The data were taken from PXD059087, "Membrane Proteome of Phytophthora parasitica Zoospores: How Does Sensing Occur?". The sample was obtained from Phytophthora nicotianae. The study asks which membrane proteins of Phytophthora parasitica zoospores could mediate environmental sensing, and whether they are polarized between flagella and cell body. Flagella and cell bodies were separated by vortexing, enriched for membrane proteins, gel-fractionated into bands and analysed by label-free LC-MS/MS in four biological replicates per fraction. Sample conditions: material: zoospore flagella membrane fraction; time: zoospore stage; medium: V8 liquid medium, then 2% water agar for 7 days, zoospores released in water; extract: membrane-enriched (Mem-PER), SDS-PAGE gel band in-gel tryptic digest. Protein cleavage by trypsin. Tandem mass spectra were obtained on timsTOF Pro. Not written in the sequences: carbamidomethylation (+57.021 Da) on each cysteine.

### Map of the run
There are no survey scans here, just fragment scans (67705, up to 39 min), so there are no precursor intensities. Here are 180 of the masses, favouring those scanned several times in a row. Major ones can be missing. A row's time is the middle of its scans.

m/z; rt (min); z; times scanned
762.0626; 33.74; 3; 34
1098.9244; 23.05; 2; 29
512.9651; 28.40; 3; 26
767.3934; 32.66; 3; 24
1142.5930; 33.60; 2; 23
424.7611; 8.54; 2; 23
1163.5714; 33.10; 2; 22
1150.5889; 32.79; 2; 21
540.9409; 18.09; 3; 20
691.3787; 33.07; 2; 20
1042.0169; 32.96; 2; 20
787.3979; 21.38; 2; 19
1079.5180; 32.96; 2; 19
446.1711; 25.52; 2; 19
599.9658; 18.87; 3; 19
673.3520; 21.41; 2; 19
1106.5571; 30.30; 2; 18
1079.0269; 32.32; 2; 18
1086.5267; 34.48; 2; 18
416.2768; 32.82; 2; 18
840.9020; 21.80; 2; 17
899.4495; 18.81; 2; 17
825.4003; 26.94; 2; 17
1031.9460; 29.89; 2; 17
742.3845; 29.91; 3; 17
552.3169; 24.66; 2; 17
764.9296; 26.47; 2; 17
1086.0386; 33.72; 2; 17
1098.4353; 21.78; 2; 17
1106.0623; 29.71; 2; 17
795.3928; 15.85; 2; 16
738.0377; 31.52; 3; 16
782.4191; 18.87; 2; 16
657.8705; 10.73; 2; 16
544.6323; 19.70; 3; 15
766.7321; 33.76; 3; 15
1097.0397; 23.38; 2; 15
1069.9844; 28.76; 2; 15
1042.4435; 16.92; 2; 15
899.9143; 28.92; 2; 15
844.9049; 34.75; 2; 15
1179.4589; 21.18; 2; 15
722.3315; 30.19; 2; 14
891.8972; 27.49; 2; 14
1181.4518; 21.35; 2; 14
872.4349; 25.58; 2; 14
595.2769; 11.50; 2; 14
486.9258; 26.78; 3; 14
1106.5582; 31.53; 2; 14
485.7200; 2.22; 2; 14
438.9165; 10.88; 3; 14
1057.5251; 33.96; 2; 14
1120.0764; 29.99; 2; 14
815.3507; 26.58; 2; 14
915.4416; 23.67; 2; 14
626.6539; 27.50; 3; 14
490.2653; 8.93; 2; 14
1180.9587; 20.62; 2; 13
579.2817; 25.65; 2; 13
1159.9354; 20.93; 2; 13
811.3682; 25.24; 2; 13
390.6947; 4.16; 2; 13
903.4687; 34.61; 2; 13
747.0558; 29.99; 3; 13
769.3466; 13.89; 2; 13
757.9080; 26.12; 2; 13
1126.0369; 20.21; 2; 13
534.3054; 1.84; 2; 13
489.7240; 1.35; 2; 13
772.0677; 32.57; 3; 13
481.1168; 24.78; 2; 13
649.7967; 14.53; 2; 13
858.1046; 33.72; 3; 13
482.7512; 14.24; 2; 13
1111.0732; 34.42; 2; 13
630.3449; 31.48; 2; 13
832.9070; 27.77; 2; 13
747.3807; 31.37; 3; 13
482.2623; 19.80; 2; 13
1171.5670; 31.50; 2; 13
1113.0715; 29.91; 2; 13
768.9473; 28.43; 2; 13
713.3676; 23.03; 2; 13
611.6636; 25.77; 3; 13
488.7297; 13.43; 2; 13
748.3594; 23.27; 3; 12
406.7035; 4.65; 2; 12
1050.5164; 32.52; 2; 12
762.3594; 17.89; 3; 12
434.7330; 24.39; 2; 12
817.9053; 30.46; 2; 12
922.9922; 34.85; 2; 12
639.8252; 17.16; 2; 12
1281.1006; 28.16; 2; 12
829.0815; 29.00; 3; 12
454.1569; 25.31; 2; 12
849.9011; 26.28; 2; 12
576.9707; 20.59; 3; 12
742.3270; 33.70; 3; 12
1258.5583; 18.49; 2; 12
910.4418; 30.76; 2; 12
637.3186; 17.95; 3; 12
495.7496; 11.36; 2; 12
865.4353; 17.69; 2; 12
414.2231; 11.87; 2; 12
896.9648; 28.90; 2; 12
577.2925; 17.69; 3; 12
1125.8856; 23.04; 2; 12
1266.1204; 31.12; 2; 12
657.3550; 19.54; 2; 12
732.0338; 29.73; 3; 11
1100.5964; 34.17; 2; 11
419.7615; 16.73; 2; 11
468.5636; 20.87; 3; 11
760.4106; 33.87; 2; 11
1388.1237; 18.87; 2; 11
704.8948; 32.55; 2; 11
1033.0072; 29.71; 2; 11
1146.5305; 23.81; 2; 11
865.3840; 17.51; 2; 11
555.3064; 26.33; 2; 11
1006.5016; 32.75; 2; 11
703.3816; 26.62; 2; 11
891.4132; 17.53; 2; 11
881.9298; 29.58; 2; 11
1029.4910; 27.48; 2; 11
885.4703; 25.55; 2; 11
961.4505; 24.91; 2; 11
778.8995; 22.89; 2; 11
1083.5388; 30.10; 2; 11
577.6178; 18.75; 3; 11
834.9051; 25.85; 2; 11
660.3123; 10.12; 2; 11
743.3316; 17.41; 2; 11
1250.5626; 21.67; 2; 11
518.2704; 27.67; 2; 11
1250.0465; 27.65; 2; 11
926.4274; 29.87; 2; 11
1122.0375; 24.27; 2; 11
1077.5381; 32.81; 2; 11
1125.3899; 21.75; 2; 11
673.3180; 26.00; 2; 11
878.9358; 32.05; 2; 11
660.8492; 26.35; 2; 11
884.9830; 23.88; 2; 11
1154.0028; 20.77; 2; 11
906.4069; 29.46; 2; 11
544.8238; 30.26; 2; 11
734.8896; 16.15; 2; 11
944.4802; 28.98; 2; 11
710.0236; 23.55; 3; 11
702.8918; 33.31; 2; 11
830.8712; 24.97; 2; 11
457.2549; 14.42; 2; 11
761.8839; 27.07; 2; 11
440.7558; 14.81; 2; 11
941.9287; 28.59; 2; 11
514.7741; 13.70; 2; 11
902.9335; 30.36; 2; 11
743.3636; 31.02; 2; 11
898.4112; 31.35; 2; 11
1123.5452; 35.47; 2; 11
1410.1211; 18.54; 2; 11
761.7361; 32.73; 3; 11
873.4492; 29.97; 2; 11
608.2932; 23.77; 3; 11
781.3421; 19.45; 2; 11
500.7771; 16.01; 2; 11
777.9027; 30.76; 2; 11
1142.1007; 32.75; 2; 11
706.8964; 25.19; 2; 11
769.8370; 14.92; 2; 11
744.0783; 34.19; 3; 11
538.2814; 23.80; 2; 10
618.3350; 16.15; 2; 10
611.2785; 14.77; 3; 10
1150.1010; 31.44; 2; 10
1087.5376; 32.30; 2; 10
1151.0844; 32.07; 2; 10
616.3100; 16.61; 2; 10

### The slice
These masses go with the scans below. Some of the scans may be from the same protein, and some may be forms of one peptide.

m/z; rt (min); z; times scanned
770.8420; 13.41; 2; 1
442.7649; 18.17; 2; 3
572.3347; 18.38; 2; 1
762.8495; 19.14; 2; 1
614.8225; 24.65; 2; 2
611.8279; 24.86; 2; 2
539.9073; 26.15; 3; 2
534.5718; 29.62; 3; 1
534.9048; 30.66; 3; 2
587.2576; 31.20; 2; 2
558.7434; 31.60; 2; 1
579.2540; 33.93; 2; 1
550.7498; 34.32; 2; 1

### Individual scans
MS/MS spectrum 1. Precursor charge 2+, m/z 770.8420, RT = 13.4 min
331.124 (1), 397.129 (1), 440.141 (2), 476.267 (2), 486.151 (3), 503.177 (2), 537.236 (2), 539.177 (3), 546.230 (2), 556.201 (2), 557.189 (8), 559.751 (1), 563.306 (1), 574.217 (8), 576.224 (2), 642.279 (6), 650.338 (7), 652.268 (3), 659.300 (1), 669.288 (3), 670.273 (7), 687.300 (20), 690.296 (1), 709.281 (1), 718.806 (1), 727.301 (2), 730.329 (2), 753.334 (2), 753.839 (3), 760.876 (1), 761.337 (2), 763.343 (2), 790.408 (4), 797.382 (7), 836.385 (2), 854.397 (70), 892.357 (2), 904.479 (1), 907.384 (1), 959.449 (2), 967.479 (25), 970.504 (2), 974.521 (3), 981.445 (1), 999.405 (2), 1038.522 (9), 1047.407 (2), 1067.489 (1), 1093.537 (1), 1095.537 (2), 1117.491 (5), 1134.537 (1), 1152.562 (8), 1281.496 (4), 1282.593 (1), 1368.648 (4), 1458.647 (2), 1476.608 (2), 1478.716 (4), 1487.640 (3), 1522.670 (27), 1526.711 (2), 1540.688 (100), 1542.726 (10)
What each peak is: 476.27 -> y4, 563.31 -> y5, 650.34 -> y6, 797.38 -> y7, 854.40 -> y8, 967.48 -> y9, 1038.52 -> y10, 1152.56 -> y11, 1368.65 -> y13, 503.18 -> b5, 574.22 -> b6, 687.30 -> b7, 1281.50 -> b13, 836.39 -> y8-H2O, 974.52 -> y10-CH4SO, 1134.54 -> y11-H2O, 486.15 -> b5-NH3, 556.20 -> b6-H2O, 557.19 -> b6-NH3, 669.29 -> b7-H2O, 670.27 -> b7-NH3, 727.30 -> b8-NH3, 1047.41 -> b11-H2O, 659.30 -> a7, 1540.69 -> p, 331.12 -> int(SEN)
Suggested sequence: GDSENAIGM(ox)SSSELK (0.99)
Source protein: Phosphatidylinositol transfer protein N-terminal domain-containing protein (L914_21184, W2K072)

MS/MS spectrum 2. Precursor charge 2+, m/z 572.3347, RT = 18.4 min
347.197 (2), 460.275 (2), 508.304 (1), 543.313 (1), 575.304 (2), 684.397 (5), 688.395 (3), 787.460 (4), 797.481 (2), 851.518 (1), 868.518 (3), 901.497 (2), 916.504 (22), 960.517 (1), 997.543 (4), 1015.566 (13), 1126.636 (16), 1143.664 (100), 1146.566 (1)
What each peak is: 347.20 -> y3, 460.28 -> y4, 575.30 -> y5, 688.40 -> y6, 787.46 -> y7, 916.50 -> y8, 1015.57 -> y9, 684.40 -> b6, 797.48 -> b7, 868.52 -> b8, 997.54 -> b9, 1143.66 -> p
Suggested sequence: KVEVLDIAEK (0.99)
Source protein: Phosphatidylinositol transfer protein N-terminal domain-containing protein (L914_21184, W2K072)

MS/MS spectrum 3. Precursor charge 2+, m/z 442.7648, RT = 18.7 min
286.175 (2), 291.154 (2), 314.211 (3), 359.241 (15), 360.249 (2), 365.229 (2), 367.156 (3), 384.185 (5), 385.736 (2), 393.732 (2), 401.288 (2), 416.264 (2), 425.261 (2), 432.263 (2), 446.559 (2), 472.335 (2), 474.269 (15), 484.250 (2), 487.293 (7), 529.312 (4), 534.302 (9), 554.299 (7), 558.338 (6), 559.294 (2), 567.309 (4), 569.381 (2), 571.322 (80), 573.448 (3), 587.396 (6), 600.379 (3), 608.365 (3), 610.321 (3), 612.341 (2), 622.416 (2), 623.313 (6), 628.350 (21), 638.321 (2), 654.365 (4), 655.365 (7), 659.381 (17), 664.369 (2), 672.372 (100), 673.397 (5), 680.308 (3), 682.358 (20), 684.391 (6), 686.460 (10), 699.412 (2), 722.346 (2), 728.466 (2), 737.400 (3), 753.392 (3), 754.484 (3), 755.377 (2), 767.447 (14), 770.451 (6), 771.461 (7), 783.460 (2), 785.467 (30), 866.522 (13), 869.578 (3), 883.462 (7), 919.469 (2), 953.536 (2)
What each peak is: 359.24 -> y3, 474.27 -> y4, 571.32 -> y5, 672.37 -> y6, 785.47 -> y7, 314.21 -> b3, 554.30 -> y5-NH3, 654.37 -> y6-H2O, 767.45 -> y7-H2O
Suggested sequence: VLTPDALR (0.99)
Source protein: Malate synthase (AM587_10013195, A0A0W8AY68)

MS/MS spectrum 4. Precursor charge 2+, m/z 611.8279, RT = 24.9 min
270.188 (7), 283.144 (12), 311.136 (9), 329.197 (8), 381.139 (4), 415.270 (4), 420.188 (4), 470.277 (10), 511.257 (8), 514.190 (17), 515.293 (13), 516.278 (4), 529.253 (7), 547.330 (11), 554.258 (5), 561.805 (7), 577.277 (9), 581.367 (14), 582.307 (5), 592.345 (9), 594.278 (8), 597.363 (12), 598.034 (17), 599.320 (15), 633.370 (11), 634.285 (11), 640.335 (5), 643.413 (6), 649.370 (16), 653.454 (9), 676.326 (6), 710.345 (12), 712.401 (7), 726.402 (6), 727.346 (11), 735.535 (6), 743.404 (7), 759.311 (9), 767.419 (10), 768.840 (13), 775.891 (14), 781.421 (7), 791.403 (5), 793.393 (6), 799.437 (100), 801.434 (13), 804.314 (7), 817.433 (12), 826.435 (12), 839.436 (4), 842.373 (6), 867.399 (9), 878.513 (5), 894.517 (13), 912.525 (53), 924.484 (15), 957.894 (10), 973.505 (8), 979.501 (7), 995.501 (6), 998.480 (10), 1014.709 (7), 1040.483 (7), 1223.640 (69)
What each peak is: 470.28 -> y4, 599.32 -> y5, 712.40 -> y6, 799.44 -> y7, 912.53 -> y8, 311.14 -> b2, 511.26 -> b4, 781.42 -> y7-H2O, 894.52 -> y8-H2O, 283.14 -> a2
Suggested sequence: FYISIESVHK (0.99)
Source protein: Phosphatidylinositol transfer protein N-terminal domain-containing protein (L914_21184, W2K072)

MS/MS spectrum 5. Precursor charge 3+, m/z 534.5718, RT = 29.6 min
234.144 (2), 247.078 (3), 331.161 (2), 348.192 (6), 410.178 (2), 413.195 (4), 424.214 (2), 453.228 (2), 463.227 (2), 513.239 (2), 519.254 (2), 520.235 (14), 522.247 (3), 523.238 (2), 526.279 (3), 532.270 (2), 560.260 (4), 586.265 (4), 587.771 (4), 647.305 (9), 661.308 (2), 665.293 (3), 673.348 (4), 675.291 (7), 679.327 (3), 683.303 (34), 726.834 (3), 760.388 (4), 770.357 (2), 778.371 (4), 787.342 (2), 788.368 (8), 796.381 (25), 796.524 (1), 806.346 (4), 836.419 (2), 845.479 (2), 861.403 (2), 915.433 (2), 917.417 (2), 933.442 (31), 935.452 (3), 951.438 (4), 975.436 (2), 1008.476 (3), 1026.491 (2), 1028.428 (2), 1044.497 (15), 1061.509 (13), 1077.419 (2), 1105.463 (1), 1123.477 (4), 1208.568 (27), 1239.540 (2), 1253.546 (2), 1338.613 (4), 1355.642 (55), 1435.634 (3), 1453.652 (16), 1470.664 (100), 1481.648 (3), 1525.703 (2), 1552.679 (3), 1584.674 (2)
What each peak is: 234.14 -> y2, 348.19 -> y3, 520.24 -> y5, 683.30 -> y6, 796.38 -> y7, 933.44 -> y8, 1061.51 -> y9, 1208.57 -> y10, 1355.64 -> y11, 1470.66 -> y12, 247.08 -> b2, 331.16 -> y3-NH3, 665.29 -> y6-H2O, 778.37 -> y7-H2O, 915.43 -> y8-H2O, 522.25 -> y9-H2O++, 1338.61 -> y11-NH3, 1453.65 -> y12-NH3, 726.83 -> y12-H2O++, 413.20 -> int(FQH), 526.28 -> int(FQHL), 560.26 -> int(FFQH)
Suggested sequence: MDFFQHLYGDNSK (0.99)
Source protein: thioredoxin-dependent peroxiredoxin (L914_05607, W2NQV9)

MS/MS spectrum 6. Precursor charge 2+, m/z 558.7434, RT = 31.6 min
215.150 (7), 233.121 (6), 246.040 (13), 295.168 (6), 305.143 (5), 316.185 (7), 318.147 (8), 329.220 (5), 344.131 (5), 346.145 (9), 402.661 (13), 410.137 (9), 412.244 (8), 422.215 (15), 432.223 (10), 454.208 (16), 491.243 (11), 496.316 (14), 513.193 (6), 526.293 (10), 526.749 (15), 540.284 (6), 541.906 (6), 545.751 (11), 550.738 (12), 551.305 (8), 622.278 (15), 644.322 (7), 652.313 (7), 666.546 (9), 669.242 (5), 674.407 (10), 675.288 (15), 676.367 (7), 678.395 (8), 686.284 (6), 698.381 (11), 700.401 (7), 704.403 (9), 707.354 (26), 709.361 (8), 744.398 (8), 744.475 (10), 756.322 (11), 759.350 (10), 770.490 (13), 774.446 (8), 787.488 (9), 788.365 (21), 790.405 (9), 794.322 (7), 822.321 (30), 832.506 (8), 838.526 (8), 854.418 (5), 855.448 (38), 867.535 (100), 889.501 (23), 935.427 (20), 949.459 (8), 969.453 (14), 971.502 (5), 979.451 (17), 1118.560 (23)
What each peak is: 295.17 -> y2, 432.22 -> y3, 707.35 -> y5, 854.42 -> y6, 969.45 -> y7, 410.14 -> b3, 822.32 -> b6, 402.66 -> b6-H2O++, 794.32 -> a6
Suggested sequence: M(ox)DFFQHLY (0.70) / another sequence or form (0.30)
Source protein: thioredoxin-dependent peroxiredoxin (L914_05607, W2NQV9), if the peptide is right

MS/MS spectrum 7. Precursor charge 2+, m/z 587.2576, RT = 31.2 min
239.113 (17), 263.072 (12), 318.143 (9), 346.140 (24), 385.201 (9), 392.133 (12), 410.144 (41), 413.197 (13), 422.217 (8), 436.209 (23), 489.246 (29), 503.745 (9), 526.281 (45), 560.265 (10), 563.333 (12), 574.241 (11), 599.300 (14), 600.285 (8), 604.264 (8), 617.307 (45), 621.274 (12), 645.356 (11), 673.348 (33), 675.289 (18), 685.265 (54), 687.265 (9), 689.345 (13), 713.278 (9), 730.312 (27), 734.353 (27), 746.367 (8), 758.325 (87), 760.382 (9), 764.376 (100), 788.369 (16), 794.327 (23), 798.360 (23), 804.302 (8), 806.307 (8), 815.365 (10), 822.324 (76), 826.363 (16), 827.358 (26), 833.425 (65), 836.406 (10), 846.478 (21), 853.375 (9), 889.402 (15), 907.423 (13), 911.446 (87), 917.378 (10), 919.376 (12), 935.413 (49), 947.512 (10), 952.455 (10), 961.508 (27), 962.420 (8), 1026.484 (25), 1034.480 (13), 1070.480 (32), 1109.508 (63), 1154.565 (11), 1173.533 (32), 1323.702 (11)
What each peak is: 489.25 -> y4, 617.31 -> y5, 764.38 -> y6, 911.45 -> y7, 1026.48 -> y8, 263.07 -> b2, 410.14 -> b3, 685.27 -> b5, 822.32 -> b6, 935.41 -> b7, 600.29 -> y5-NH3, 346.14 -> b3-CH4SO, 392.13 -> b3-H2O, 621.27 -> b5-CH4SO, 758.33 -> b6-CH4SO, 804.30 -> b6-H2O, 1034.48 -> b8-CH4SO, 907.42 -> a7, 413.20 -> int(FQH), 526.28 -> int(FQHL), 560.27 -> int(FFQH)
Suggested sequence: M(ox)DFFQHLYG (0.99)
Source protein: thioredoxin-dependent peroxiredoxin (L914_05607, W2NQV9)

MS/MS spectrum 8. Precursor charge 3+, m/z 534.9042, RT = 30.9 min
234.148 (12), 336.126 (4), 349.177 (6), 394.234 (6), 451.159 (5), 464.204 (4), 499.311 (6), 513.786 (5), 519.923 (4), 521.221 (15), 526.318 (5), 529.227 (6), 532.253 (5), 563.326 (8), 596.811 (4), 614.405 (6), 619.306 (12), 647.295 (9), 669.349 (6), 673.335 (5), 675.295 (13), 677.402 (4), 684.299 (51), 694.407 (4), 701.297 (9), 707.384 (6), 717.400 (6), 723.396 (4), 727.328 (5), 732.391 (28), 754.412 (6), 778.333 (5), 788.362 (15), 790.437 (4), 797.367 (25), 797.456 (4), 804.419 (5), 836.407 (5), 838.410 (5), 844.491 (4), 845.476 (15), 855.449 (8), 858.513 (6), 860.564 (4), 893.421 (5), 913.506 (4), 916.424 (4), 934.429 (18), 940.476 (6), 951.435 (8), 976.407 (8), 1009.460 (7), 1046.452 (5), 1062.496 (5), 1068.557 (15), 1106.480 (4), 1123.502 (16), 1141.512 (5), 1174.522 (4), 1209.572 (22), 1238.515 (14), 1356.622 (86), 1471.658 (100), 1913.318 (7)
Against scan 5, this peptide measures about 1.00 Da heavier. Recurring here: scan 5's y2. Shifted by that mass: that scan's y5 to 521.22, y6 to 684.30, y7 to 797.37, y8 to 934.43, y9 to 1062.50.
What each peak is: 234.15 -> y2, 349.18 -> y3, 464.20 -> y4, 521.22 -> y5, 684.30 -> y6, 797.37 -> y7, 934.43 -> y8, 1062.50 -> y9, 1209.57 -> y10, 1356.62 -> y11, 1471.66 -> y12, 916.42 -> y8-H2O, 727.33 -> y12-H2O++, 529.23 -> p-NH3+++
Suggested sequence: MDFFQHLYGDN(deam)SK (0.99)
Source protein: thioredoxin-dependent peroxiredoxin (L914_05607, W2NQV9)

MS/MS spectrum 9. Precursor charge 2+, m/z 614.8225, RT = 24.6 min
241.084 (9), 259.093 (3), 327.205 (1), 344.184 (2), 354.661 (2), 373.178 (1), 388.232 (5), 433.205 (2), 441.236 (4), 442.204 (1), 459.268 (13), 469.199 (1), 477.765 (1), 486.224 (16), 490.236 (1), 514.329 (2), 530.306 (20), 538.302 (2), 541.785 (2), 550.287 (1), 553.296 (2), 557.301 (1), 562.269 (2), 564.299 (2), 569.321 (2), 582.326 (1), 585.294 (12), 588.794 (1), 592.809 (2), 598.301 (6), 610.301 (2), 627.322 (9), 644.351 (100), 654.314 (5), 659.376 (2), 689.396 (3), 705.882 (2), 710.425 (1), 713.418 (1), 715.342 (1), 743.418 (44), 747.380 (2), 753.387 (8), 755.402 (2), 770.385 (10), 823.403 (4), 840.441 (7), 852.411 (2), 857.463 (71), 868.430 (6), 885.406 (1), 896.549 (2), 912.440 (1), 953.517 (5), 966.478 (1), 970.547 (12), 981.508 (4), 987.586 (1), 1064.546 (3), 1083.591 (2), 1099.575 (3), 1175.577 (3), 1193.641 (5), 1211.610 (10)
What each peak is: 388.23 -> y3, 459.27 -> y4, 530.31 -> y5, 644.35 -> y6, 743.42 -> y7, 857.46 -> y8, 970.55 -> y9, 259.09 -> b2, 486.22 -> b4, 585.29 -> b5, 627.32 -> y6-NH3, 840.44 -> y8-NH3, 953.52 -> y9-NH3, 541.79 -> y10-NH3++, 241.08 -> b2-H2O, 469.20 -> b4-NH3, 823.40 -> b8-H2O, 344.18 -> a3, 327.21 -> int(LNV)
Suggested sequence: (ac)-SELNVNAANVR (0.99)
Source protein: Malate synthase (AM587_10013195, A0A0W8AY68)

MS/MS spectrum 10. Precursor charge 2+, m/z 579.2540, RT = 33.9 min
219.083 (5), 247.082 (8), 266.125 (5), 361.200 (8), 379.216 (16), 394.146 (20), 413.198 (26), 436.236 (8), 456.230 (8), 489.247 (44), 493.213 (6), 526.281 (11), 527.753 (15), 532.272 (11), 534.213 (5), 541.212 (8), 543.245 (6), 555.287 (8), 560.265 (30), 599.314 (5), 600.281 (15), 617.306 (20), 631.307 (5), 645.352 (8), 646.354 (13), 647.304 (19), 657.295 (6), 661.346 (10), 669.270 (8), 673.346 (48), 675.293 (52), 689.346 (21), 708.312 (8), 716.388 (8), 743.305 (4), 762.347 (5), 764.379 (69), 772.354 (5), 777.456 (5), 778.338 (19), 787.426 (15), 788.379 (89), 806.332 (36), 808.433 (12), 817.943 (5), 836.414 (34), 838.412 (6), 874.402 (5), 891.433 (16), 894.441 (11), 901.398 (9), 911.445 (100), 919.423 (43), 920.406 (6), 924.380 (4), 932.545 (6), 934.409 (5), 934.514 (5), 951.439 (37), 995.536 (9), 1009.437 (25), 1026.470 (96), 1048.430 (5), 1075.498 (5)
Relative to scan 7, this peptide measures about 16.01 Da lighter. Shared peaks include scan 7's y4, y5, y6, y7 and y8. Moved by the same mass: that scan's b3 to 394.15, b5 to 669.27, b6 to 806.33, b7 to 919.42.
What each peak is: 489.25 -> y4, 617.31 -> y5, 764.38 -> y6, 911.45 -> y7, 456.23 -> y7++, 1026.47 -> y8, 394.15 -> b3, 541.21 -> b4, 669.27 -> b5, 806.33 -> b6, 919.42 -> b7, 600.28 -> y5-NH3, 1009.44 -> y8-NH3, 901.40 -> b7-H2O, 219.08 -> a2, 778.34 -> a6, 266.13 -> int(QH), 413.20 -> int(FQH), 526.28 -> int(FQHL), 560.27 -> int(FFQH)
Suggested sequence: MDFFQHLYG (0.90)
Source protein: thioredoxin-dependent peroxiredoxin (L914_05607, W2NQV9)

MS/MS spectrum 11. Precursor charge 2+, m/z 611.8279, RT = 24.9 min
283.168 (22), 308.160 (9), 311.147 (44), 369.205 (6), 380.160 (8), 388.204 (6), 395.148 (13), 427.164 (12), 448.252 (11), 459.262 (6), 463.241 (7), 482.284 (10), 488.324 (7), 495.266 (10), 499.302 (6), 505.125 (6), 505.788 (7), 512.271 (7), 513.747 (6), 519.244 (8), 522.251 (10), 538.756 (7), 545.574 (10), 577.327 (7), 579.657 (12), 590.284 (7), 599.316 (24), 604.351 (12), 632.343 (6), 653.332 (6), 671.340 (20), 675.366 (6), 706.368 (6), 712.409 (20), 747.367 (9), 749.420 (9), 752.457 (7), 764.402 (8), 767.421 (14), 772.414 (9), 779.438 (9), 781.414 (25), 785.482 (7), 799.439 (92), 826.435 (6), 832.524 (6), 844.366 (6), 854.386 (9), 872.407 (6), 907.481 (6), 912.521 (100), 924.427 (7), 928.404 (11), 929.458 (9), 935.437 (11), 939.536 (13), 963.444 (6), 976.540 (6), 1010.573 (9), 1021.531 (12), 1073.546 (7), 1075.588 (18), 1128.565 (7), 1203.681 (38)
The same precursor as scan 4 and at about the same time. The peaks in common include scan 4's y5, y6, y7 and y8.
What each peak is: 599.32 -> y5, 712.41 -> y6, 799.44 -> y7, 912.52 -> y8, 1075.59 -> y9, 311.15 -> b2, 448.25 -> y8-NH3++
Suggested sequence: FYISIESVHK (0.99)
Source protein: Phosphatidylinositol transfer protein N-terminal domain-containing protein (L914_21184, W2K072)

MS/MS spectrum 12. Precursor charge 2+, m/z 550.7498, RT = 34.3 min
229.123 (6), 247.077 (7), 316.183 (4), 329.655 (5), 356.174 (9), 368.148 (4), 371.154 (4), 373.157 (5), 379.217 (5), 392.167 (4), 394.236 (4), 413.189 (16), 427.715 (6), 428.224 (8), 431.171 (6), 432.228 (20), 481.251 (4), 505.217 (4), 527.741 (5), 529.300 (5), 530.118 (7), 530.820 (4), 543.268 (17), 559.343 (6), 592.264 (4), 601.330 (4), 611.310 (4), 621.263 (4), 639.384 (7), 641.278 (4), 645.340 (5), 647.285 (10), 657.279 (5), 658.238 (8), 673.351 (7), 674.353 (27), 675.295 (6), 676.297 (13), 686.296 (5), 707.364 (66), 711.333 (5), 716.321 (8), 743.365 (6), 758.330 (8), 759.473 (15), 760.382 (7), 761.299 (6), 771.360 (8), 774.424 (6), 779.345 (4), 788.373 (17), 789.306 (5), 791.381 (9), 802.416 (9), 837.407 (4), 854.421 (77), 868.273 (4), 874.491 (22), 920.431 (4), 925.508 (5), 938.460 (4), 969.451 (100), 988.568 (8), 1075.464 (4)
Compared with scan 10, this peptide measures about 57.01 Da lighter. Moved by the same mass, divided by the ion's charge: scan 10's y4 to 432.23 (y3 here), y6 to 707.36 (y5 here), y7 to 854.42 (y6 here), y7++ to 427.72 (y6++ here), y8 to 969.45 (y7 here).
What each peak is: 432.23 -> y3, 707.36 -> y5, 854.42 -> y6, 427.72 -> y6++, 969.45 -> y7, 247.08 -> b2, 543.27 -> y4-NH3, 837.41 -> y6-NH3, 789.31 -> b6-NH3
Suggested sequence: MDFFQHLY (0.90)
Source protein: thioredoxin-dependent peroxiredoxin (L914_05607, W2NQV9)

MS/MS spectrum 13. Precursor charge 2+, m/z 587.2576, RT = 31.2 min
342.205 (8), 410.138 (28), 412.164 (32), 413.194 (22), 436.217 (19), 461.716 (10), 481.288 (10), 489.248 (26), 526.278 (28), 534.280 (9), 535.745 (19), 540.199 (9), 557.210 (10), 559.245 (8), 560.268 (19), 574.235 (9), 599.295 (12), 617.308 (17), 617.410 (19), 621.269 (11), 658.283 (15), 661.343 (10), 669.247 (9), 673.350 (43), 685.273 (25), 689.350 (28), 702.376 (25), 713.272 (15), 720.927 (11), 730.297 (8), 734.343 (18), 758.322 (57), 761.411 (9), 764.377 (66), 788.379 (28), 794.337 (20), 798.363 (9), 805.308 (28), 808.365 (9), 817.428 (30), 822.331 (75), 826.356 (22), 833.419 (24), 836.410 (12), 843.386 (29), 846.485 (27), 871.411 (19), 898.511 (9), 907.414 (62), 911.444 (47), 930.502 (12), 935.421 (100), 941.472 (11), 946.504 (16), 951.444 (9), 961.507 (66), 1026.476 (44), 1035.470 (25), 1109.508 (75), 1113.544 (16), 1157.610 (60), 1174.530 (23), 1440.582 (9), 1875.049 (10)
The same precursor as scan 7 and at about the same time. Shared peaks include scan 7's b5, b6, b7, y4, y5, y6, y7 and y8.
What each peak is: 489.25 -> y4, 617.31 -> y5, 764.38 -> y6, 911.44 -> y7, 1026.48 -> y8, 410.14 -> b3, 557.21 -> b4, 685.27 -> b5, 822.33 -> b6, 935.42 -> b7, 621.27 -> b5-CH4SO, 805.31 -> b6-NH3, 871.41 -> b7-CH4SO, 794.34 -> a6, 907.41 -> a7, 413.19 -> int(FQH), 526.28 -> int(FQHL), 560.27 -> int(FFQH)
Suggested sequence: M(ox)DFFQHLYG (0.99)
Source protein: thioredoxin-dependent peroxiredoxin (L914_05607, W2NQV9)

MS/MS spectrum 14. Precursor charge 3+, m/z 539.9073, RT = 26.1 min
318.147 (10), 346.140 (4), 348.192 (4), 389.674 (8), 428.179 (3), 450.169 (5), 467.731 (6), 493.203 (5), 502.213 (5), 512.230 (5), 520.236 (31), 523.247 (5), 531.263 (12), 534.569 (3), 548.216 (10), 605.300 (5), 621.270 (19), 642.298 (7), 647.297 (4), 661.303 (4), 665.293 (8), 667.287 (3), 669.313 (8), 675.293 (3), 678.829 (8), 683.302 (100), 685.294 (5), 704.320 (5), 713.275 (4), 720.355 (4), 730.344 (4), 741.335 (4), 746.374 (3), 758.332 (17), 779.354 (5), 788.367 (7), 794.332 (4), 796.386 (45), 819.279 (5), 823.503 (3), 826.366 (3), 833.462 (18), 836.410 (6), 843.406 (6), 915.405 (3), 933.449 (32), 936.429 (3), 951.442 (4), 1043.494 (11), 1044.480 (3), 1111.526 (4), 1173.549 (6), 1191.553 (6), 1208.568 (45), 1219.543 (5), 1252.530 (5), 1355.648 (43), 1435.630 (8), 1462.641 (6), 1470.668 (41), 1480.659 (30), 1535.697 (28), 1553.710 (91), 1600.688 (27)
Compared with scan 5, the neutral mass is about 16.01 Da heavier. Recurring here: scan 5's y3, y5, y6, y7, y8, y10, y11 and y12.
What each peak is: 348.19 -> y3, 520.24 -> y5, 683.30 -> y6, 796.39 -> y7, 933.45 -> y8, 531.26 -> y9++, 1208.57 -> y10, 1355.65 -> y11, 1470.67 -> y12, 665.29 -> y6-H2O, 779.35 -> y7-NH3, 1043.49 -> y9-H2O, 1044.48 -> y9-NH3, 1191.55 -> y10-NH3, 669.31 -> y11-H2O++, 346.14 -> b3-CH4SO, 621.27 -> b5-CH4SO, 758.33 -> b6-CH4SO, 1252.53 -> b10-H2O
Suggested sequence: M(ox)DFFQHLYGDNSK (0.99)
Source protein: thioredoxin-dependent peroxiredoxin (L914_05607, W2NQV9)

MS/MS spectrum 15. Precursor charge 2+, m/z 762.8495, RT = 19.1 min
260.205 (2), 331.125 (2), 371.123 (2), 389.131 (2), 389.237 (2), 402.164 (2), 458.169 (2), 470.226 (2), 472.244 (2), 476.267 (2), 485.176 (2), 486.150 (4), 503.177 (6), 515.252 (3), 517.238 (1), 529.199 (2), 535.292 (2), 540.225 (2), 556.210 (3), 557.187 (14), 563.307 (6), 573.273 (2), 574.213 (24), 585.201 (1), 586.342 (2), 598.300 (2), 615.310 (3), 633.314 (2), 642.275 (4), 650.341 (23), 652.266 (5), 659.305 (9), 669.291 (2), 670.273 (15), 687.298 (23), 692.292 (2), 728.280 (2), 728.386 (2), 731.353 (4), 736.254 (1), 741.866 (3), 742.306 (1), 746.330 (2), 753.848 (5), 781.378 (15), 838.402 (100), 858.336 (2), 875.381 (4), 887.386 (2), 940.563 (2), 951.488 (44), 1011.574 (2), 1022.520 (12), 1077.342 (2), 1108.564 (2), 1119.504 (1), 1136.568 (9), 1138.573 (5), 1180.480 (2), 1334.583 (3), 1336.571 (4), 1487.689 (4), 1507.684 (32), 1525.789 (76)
Compared with scan 1, the neutral mass is about 15.98 Da lighter. Recurring here: scan 1's b5, b6, b7, y4, y5 and y6. Shifted by that mass: scan 1's y8 to 838.40, y9 to 951.49, y10 to 1022.52, y11 to 1136.57.
What each peak is: 389.24 -> y3, 476.27 -> y4, 563.31 -> y5, 650.34 -> y6, 781.38 -> y7, 838.40 -> y8, 951.49 -> y9, 1022.52 -> y10, 1136.57 -> y11, 633.31 -> y12++, 389.13 -> b4, 503.18 -> b5, 574.21 -> b6, 687.30 -> b7, 371.12 -> b4-H2O, 486.15 -> b5-NH3, 556.21 -> b6-H2O, 557.19 -> b6-NH3, 669.29 -> b7-H2O, 670.27 -> b7-NH3, 858.34 -> b9-NH3, 659.31 -> a7, 753.85 -> p-H2O++, 331.13 -> int(SEN), 402.16 -> int(SENA)
Suggested sequence: GDSENAIGMSSSELK (0.99)
Source protein: Phosphatidylinositol transfer protein N-terminal domain-containing protein (L914_21184, W2K072)

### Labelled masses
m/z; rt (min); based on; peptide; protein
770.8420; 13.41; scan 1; GDSENAIGM(ox)SSSELK; Phosphatidylinositol transfer protein N-terminal domain-containing protein (W2K072)
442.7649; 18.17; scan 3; VLTPDALR; Malate synthase (A0A0W8AY68)
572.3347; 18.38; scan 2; KVEVLDIAEK; Phosphatidylinositol transfer protein N-terminal domain-containing protein (W2K072)
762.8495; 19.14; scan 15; GDSENAIGMSSSELK; Phosphatidylinositol transfer protein N-terminal domain-containing protein (W2K072)
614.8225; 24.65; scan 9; (ac)-SELNVNAANVR; Malate synthase (A0A0W8AY68)
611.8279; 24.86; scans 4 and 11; FYISIESVHK; Phosphatidylinositol transfer protein N-terminal domain-containing protein (W2K072)
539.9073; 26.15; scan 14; M(ox)DFFQHLYGDNSK; thioredoxin-dependent peroxiredoxin (W2NQV9)
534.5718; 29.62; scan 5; MDFFQHLYGDNSK; thioredoxin-dependent peroxiredoxin (W2NQV9)
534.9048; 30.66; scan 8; MDFFQHLYGDN(deam)SK; thioredoxin-dependent peroxiredoxin (W2NQV9)
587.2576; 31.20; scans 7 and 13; M(ox)DFFQHLYG; thioredoxin-dependent peroxiredoxin (W2NQV9)
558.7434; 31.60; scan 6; M(ox)DFFQHLY (uncertain); thioredoxin-dependent peroxiredoxin (W2NQV9), if the peptide is right
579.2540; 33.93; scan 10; MDFFQHLYG; thioredoxin-dependent peroxiredoxin (W2NQV9)
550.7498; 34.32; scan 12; MDFFQHLY; thioredoxin-dependent peroxiredoxin (W2NQV9)

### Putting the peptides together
- Scans 1, 2, 4, 11 and 15: 3 peptides of Phosphatidylinositol transfer protein N-terminal domain-containing protein (L914_21184, W2K072). These scans cover residues 123-132, 136-150 and 153-162 of its 273 residues.
- Scans 3 and 9: 2 peptides of Malate synthase (AM587_10013195, A0A0W8AY68). These scans cover residues 2-12 and 24-31 of its 535 residues.
- Scans 5, 7, 8, 10, 12, 13 and 14: 3 peptides of thioredoxin-dependent peroxiredoxin (L914_05607, W2NQV9). These scans cover residues 259-271 of its 275 residues. Scan 6 may belong here too.